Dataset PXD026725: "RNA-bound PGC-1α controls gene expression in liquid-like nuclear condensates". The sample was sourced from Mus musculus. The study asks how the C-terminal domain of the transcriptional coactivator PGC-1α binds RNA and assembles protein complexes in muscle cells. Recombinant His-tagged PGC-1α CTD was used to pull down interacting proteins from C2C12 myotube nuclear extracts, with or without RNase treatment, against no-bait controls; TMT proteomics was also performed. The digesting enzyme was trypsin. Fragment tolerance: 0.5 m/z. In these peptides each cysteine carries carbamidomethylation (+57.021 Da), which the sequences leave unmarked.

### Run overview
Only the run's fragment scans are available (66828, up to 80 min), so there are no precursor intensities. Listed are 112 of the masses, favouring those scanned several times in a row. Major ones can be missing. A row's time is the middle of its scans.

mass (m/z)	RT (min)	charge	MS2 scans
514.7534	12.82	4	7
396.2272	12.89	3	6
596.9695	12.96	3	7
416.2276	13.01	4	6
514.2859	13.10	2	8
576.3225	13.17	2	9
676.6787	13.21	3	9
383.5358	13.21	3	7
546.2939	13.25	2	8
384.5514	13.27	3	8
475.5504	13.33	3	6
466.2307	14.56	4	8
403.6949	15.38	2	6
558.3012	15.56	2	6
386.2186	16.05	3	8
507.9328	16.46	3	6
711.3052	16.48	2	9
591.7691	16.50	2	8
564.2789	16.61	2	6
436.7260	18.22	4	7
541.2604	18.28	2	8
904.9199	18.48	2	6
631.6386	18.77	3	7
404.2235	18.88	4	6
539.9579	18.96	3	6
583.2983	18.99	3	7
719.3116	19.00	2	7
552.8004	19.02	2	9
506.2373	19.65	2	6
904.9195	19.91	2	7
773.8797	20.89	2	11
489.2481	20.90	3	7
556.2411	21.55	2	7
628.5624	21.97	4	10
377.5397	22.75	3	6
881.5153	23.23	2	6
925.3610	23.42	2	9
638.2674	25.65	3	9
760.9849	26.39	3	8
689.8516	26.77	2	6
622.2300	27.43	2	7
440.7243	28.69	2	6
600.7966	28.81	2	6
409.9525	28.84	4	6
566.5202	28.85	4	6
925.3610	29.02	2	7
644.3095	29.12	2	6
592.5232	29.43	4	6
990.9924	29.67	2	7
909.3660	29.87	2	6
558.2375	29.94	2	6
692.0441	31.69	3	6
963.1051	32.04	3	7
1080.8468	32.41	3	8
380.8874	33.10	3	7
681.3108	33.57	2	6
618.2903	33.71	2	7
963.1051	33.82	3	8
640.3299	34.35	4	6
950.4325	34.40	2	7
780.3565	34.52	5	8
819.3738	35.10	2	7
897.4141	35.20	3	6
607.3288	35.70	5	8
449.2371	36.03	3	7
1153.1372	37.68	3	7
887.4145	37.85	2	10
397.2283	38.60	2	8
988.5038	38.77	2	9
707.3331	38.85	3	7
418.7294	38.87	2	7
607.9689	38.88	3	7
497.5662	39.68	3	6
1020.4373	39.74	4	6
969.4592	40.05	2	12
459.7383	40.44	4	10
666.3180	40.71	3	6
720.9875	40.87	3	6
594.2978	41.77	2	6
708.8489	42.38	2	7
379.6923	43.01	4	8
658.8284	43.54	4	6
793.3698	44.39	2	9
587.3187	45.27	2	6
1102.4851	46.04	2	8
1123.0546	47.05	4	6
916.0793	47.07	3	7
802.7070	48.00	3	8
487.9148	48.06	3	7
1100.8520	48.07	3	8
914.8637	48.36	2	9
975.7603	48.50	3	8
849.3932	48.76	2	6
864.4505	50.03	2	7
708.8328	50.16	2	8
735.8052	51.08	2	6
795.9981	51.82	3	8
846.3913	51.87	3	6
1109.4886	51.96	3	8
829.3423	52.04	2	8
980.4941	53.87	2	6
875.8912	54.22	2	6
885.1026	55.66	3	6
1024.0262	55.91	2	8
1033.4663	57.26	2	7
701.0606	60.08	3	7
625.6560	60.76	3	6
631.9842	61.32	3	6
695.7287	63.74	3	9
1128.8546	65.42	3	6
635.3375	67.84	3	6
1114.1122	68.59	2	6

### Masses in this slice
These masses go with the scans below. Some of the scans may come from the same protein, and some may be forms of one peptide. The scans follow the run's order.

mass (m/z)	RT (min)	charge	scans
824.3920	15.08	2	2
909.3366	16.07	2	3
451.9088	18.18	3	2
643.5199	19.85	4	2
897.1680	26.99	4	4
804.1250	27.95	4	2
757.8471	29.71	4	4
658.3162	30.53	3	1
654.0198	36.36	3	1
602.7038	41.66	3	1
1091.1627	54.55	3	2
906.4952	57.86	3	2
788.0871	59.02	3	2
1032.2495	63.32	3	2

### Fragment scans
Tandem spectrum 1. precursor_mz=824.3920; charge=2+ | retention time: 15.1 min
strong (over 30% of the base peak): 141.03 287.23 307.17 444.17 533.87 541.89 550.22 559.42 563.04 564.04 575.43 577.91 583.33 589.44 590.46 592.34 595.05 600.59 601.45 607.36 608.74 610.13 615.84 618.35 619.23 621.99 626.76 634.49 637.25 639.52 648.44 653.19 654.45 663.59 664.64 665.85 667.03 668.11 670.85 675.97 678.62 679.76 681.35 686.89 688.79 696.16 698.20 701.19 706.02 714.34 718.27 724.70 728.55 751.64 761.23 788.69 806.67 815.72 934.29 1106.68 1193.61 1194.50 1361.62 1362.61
Assigned peaks: p-H2O²⁺ = 815.72; y14 = 1361.62; y5 = 618.35; y12 = 1193.61; b3 = 287.23; y14 M+1 = 1362.61; y11 = 1106.68; y14²⁺ = 681.35; y12 M+1 = 1194.50; y2 = 307.17; y3 = 444.17
Match: KGTPASATGASTSSHCK
Confidence: 99%
From: Treacle protein (Tcof1, O08784)

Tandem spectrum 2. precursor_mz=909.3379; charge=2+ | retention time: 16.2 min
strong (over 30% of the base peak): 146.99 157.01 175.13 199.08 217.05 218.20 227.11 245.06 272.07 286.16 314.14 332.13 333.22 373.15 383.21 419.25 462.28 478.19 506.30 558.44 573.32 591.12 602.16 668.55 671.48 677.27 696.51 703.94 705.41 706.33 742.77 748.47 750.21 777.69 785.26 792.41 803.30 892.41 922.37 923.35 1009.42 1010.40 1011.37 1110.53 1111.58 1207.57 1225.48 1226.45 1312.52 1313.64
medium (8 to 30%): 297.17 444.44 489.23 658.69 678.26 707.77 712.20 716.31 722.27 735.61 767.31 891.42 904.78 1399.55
Assigned peaks: y2 = 218.20; b3-H2O = 286.16; y6 = 706.33; y10 = 1110.53; y8 = 922.37; y3 = 333.22; y9 = 1009.42; y11 = 1225.48; b2 = 175.13; a2 or y1 = 146.99; y12 = 1312.52; y8 M+1 = 923.35; b5 = 506.30; y10 M+1 = 1111.58; b4 = 419.25; y4 = 462.28; y12 M+1 = 1313.64; y13 = 1399.55
Match: SSEDSSDTSSEDEEDAK
Confidence: 99%
From: Treacle protein (Tcof1, O08784)

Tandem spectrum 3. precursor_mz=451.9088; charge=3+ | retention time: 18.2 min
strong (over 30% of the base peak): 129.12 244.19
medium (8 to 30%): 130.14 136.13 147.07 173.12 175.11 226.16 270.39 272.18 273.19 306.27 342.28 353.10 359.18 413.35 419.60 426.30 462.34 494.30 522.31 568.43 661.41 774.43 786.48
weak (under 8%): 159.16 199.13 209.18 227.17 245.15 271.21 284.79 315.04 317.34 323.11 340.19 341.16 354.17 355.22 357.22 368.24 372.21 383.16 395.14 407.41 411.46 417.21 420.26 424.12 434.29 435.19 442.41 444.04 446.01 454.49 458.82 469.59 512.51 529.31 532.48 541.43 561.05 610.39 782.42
Assigned peaks: y1-H2O = 129.12; y2 = 244.19; y1 = 147.07; y2-H2O = 226.16; y9²⁺ = 462.34; y8 = 786.48; b5 = 568.43; b8²⁺ or b4-H2O = 413.35; y3 = 357.22; y5 = 529.31; b2-NH3 = 199.13
Match: SKSQHAADTALPK
Confidence: 99%
From: Treacle protein (Tcof1, O08784)

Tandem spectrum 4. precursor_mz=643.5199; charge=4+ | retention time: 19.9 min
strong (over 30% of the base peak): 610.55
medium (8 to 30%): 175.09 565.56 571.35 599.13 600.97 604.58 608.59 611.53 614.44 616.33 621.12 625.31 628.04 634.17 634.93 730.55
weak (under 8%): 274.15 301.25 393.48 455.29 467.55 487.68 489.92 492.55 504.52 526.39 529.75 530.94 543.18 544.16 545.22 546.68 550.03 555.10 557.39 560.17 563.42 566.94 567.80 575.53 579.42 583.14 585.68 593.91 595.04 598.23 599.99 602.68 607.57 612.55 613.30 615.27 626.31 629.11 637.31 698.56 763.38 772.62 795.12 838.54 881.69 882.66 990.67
Assigned peaks: y12²⁺ = 730.55; y10²⁺ = 608.59; b2 = 175.09; y5 = 616.33; b12²⁺ = 614.44; y13²⁺ = 795.12; y14²⁺ = 838.54
Match: SSEDSSDTSSEDEEDAKRPQM(ox)PK
Confidence: 90%
From: Treacle protein (Tcof1, O08784)

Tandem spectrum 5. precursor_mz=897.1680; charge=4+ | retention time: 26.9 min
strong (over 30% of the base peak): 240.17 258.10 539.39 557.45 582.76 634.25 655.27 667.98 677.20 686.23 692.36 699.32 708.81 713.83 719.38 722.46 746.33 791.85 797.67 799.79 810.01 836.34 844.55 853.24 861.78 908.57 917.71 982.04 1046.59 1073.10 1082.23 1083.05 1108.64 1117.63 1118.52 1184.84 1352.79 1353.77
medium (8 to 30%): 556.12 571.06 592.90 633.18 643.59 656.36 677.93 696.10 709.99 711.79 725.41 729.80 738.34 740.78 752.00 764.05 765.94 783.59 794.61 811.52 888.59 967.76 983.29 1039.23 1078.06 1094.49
Assigned peaks: b19²⁺ = 982.04; b22²⁺ = 1117.63; b20²⁺ = 1046.59; b18²⁺ = 917.71; y5 = 557.45; y14²⁺ = 677.20; y14 = 1352.79; b21²⁺ = 1082.23; y14 M+1 = 1353.77; y12 = 1184.84; b19³⁺ = 655.27; b17²⁺ = 853.24; y12²⁺ = 592.90; b15²⁺ = 752.00; a8 = 811.52
Match: TDRGKGHSGSSEESSDSEEEAAPAASAAQAKPALEK
Confidence: 90%
From: Treacle protein (Tcof1, O08784)

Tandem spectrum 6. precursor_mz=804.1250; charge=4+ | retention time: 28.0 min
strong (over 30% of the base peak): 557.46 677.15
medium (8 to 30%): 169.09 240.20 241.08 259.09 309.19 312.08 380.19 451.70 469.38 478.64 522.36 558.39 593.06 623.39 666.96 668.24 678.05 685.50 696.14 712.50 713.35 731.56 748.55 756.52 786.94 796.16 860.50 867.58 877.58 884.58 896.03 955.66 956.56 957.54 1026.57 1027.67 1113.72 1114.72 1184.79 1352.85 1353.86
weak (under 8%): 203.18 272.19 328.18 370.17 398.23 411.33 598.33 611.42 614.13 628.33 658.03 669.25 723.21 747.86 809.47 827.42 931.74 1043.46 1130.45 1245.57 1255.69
Compared with scan 5, the neutral mass is about 372.17 Da lighter. Recurring here: that scan's y5, y12, y12²⁺, y14 and y14²⁺. Shifted by that mass, divided by the ion's charge: that scan's b17²⁺ to 666.96 (b14²⁺ here), b18²⁺ to 731.56 (b15²⁺ here), b19²⁺ to 796.16 (b16²⁺ here), b20²⁺ to 860.50 (b17²⁺ here), b21²⁺ to 896.03 (b18²⁺ here).
Assigned peaks: y14²⁺ = 677.15; y5 = 557.46; y14 = 1352.85; y11 = 1113.72; y15²⁺ = 712.50; y9 = 955.66; b16²⁺ = 796.16; y5 M+1 = 558.39; y14 M+1 = 1353.86; y12²⁺ = 593.06; b13²⁺ = 623.39; y7 = 756.52; y6 = 685.50; y9²⁺ or b10²⁺ = 478.64; b2-NH3 = 169.09; b14²⁺ = 666.96; y12 = 1184.79; y10 or b11-NH3 = 1026.57; y8 = 884.58; y11 M+1 = 1114.72; b4 = 380.19; y8-NH3 = 867.58; b15²⁺ = 731.56; b17²⁺ = 860.50; b18²⁺ = 896.03; b11²⁺ = 522.36; b16-H2O²⁺ = 786.94; b13 = 1245.57; b9 = 827.42; b9-H2O = 809.47; b19²⁺ = 931.74; b11 = 1043.46; b7 = 611.42; y13 = 1255.69
Match: GKGHSGSSEESSDSEEEAAPAASAAQAKPALEK
Confidence: 99%
From: Treacle protein (Tcof1, O08784)

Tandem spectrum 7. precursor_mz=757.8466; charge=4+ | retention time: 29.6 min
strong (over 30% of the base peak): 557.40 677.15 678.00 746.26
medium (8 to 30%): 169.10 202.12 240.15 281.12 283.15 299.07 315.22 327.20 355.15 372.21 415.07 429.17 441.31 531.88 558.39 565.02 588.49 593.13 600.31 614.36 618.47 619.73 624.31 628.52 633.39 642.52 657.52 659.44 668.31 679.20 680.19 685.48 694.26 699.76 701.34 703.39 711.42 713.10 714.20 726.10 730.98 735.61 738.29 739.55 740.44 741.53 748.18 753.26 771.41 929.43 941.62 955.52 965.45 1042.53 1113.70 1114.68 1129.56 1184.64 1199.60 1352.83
Compared with scan 6, the neutral mass is about 185.11 Da lighter. Recurring here: that scan's y5, y6, y11, y12, y12²⁺, y14 and y14²⁺.
Assigned peaks: y14²⁺ = 677.15; y5 = 557.40; y6 = 685.48; b8 = 771.41; y12²⁺ = 593.13; y11 = 1113.70; y16²⁺ = 748.18; y19²⁺ = 941.62; b14²⁺ or y15-H2O²⁺ = 703.39; y23²⁺ or b12-H2O = 1129.56; y5 M+1 = 558.39; b7-H2O = 624.31; y12 = 1184.64; y11 M+1 = 1114.68; a7 = 614.36; y14 = 1352.83; y21²⁺ or b11-H2O = 1042.53
Match: GHSGSSEESSDSEEEAAPAASAAQAKPALEK
Confidence: 90%
From: Treacle protein (Tcof1, O08784)

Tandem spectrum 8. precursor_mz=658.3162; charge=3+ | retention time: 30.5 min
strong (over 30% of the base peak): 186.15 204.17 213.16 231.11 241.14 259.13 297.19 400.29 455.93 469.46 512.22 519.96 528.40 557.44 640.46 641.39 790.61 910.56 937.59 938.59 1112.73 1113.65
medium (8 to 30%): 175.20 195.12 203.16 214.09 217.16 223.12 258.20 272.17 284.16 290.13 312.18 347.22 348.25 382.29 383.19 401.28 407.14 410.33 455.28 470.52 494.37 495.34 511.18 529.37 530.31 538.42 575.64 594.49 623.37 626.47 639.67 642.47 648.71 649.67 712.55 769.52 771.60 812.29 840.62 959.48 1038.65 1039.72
Assigned peaks: y9²⁺ = 469.46; y9 = 937.59; y4 = 400.29; b2-H2O = 241.14; y6 = 641.39; y9 M+1 = 938.59; a2 = 231.11; y5 = 528.40; y2 = 204.17; b2 = 259.13; y10²⁺ = 519.96; y2-H2O = 186.15; y10³⁺ = 347.22; y7 = 769.52; y8 = 840.62; y4-H2O = 382.29; y10 = 1038.65; y6 M+1 = 642.47
Match: EESDSEEETPAQIKPVGK
Confidence: 99%
From: Treacle protein (Tcof1, O08784)

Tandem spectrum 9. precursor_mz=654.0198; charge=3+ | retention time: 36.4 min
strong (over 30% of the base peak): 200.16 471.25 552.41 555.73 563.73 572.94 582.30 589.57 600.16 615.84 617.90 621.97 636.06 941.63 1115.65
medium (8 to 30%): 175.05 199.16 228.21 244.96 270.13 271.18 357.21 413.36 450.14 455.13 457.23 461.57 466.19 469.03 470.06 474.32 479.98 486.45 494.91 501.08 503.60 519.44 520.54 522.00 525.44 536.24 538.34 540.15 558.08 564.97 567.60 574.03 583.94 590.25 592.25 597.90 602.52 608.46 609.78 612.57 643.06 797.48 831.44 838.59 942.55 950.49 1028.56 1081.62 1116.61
Assigned peaks: y5 = 589.57; y11 = 1115.65; y9 = 941.63; b3 = 200.16; y9²⁺ = 471.25; y10 = 1028.56; y1 = 175.05; y9 M+1 = 942.55; y17²⁺ = 831.44
Match: AGAVTSSASLSSPALAKGTQR
Confidence: 99%
From: Treacle protein (Tcof1, O08784)

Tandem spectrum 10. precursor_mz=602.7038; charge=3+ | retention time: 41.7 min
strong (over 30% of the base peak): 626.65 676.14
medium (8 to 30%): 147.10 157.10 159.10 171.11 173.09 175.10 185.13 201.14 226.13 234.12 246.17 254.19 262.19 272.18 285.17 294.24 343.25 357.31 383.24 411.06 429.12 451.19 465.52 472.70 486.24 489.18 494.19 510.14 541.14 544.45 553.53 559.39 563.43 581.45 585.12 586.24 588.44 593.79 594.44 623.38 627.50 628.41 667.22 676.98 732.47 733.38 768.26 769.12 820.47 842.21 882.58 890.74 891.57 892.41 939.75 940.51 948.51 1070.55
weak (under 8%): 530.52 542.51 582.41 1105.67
Assigned peaks: y12²⁺ = 676.14; y14²⁺ = 768.26; b6 = 553.53; y12³⁺ = 451.19; b3-H2O = 254.19; b3 = 272.18; b11²⁺ = 581.45; y6-NH3 = 628.41; y1 = 147.10; y13²⁺ = 732.47; b4 = 343.25; y2 = 246.17; b2 = 159.10; y10²⁺ = 563.43
Match: ASLALPQKVRPVATQVK
Confidence: 99%
From: Treacle protein (Tcof1, O08784)

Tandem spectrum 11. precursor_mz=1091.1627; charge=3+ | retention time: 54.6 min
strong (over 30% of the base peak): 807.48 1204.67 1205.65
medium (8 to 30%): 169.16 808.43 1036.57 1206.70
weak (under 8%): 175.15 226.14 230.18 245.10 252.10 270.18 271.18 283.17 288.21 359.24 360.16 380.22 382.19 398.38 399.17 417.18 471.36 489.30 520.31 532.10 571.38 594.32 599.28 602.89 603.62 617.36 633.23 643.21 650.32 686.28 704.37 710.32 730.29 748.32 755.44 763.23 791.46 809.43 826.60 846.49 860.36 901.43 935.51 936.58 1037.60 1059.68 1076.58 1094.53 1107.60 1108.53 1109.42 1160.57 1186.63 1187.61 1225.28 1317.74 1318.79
Assigned peaks: y11 = 1204.67; y11 M+1 = 1205.65; y7 = 807.48; y7 M+1 = 808.43; y9 = 1036.57; y8 = 935.51; y10 = 1107.60; y11²⁺ = 602.89; y2-H2O = 270.18; y9 M+1 = 1037.60; y11-NH3 = 1187.61; b8 = 704.37; y12 = 1317.74; y12 M+1 = 1318.79; b7 = 617.36; y2 = 288.21; y11-H2O = 1186.63; y8 M+1 = 936.58; b10-H2O = 860.36; y10 M+1 = 1108.53; y3 = 359.24; y6 = 710.32; y1 = 175.15; b7-H2O = 599.28; b9 = 791.46; b12 = 1094.53; b6 = 489.30
Match: ASGTTAQSSSSESEDGDEDLIPATQPSTYALR
Confidence: 90%
From: Treacle protein (Tcof1, O08784)

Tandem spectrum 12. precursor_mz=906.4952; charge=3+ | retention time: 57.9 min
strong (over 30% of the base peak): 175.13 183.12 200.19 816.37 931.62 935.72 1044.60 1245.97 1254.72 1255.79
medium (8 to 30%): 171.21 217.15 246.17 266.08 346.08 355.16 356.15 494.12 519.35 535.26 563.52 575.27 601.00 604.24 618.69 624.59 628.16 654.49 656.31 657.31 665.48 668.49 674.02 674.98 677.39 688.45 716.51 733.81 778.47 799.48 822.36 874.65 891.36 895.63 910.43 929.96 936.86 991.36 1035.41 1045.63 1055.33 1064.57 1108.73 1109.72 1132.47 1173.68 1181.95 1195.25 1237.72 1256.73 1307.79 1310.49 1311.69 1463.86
Assigned peaks: y11 = 1254.72; y11 M+1 = 1255.79; y23²⁺ = 1245.97; y9 = 1044.60; y7 = 816.37; a2 = 200.19; y8 = 931.62; y1 = 175.13; y21²⁺ = 1132.47; b14 = 1463.86; y7-NH3 = 799.48; y9 M+1 = 1045.63; b6 = 668.49; a11 = 1108.73; y6 = 688.45; y5 = 575.27; y11-NH3 = 1237.72; y22²⁺ = 1181.95; y2 = 246.17
Match: NIKVGRPSNIGQAQPIIDQLAEEAR
Confidence: 99%
From: Poly(U)-binding-splicing factor PUF60 (Puf60, Q3UEB3)

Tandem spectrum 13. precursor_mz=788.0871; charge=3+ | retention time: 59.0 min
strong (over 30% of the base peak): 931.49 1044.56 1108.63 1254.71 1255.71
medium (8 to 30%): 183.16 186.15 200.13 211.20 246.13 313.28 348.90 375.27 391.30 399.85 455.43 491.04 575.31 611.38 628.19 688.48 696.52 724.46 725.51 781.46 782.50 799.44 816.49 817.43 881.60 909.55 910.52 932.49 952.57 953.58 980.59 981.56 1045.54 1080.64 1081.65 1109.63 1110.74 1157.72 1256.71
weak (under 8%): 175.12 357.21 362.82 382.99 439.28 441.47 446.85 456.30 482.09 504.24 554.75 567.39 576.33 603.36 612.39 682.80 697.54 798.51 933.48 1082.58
Compared with scan 12, the neutral mass is about 355.22 Da lighter. Shared peaks include scan 12's y1, y2, y5, y6, y7, y8, y9 and y11. Shifted by that mass: scan 12's b6 to 313.28 (b3 here), b14 to 1108.63 (b11 here).
Assigned peaks: y11 = 1254.71; y11 M+1 = 1255.71; y9 = 1044.56; b11 = 1108.63; y8 = 931.49; y7 = 816.49; y9 M+1 = 1045.54; b11 M+1 = 1109.63; b10 = 980.59; b10²⁺ = 491.04; b9²⁺ = 455.43; b9 = 909.55; y5 = 575.31; b7 = 724.46; b8 = 781.46; b6 = 611.38; y8 M+1 = 932.49; a10 = 952.57; y6 = 688.48; b9 M+1 = 910.52; y2 = 246.13; b8 M+1 = 782.50; y10 = 1157.72; b10 M+1 = 981.56; b7 M+1 = 725.51; y11²⁺ = 628.19; b3 = 313.28; y7 M+1 = 817.43; b8²⁺ = 391.30; y7-NH3 = 799.44; y3 = 375.27; y1 = 175.12; y4 = 504.24; b7²⁺ = 362.82; y5 M+1 = 576.33; b6 M+1 = 612.39; y7-H2O = 798.51; b11²⁺ = 554.75; b12²⁺ = 603.36; y3-H2O = 357.21
Match: VGRPSNIGQAQPIIDQLAEEAR
Confidence: 99%
From: Poly(U)-binding-splicing factor PUF60 (Puf60, Q3UEB3)

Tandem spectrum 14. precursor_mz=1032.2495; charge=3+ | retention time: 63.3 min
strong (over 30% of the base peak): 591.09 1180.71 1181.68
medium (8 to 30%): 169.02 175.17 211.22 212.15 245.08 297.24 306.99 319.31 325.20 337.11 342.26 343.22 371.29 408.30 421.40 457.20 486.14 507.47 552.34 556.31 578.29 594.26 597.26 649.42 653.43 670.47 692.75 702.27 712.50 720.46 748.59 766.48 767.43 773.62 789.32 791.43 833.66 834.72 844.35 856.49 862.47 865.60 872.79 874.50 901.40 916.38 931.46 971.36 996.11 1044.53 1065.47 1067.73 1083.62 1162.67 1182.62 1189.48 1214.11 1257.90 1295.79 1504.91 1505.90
Assigned peaks: y14²⁺ = 591.09; y14 = 1180.71; y14 M+1 = 1181.68; y13 = 1083.62; y18 = 1504.91; b17²⁺ or y10 = 844.35; b6 = 556.31; y9 = 773.62; b7 = 653.43; y14-H2O = 1162.67; y3 = 319.31; y18 M+1 = 1505.90; b19²⁺ = 901.40
Match: VGKAVTPPM(ox)PLLTPATPGGLPPAAAVAAAAATAK
Confidence: 90%
From: Poly(U)-binding-splicing factor PUF60 (Puf60, Q3UEB3)

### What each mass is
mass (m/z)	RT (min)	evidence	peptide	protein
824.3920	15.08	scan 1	KGTPASATGASTSSHCK	Tcof1
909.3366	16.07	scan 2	SSEDSSDTSSEDEEDAK	Tcof1
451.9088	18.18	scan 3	SKSQHAADTALPK	Tcof1
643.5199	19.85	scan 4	SSEDSSDTSSEDEEDAKRPQM(ox)PK	Tcof1
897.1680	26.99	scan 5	TDRGKGHSGSSEESSDSEEEAAPAASAAQAKPALEK	Tcof1
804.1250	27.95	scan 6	GKGHSGSSEESSDSEEEAAPAASAAQAKPALEK	Tcof1
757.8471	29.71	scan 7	GHSGSSEESSDSEEEAAPAASAAQAKPALEK	Tcof1
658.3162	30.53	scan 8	EESDSEEETPAQIKPVGK	Tcof1
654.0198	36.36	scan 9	AGAVTSSASLSSPALAKGTQR	Tcof1
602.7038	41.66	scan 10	ASLALPQKVRPVATQVK	Tcof1
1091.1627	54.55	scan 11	ASGTTAQSSSSESEDGDEDLIPATQPSTYALR	Tcof1
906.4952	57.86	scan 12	NIKVGRPSNIGQAQPIIDQLAEEAR	Puf60
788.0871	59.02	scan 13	VGRPSNIGQAQPIIDQLAEEAR	Puf60
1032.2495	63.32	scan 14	VGKAVTPPM(ox)PLLTPATPGGLPPAAAVAAAAATAK	Puf60

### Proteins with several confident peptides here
- Scans 1, 2, 3, 4, 5, 6, 7, 8, 9, 10 and 11: 11 peptides of Treacle protein (Tcof1, O08784). These scans cover residues 505-557, 565-602, 763-780, 873-904, 989-1011 and 1091-1103 of its 1320 residues.
- Scans 12, 13 and 14: 3 peptides of Poly(U)-binding-splicing factor PUF60 (Puf60, Q3UEB3). These scans cover residues 204-228 and 304-337 of its 564 residues.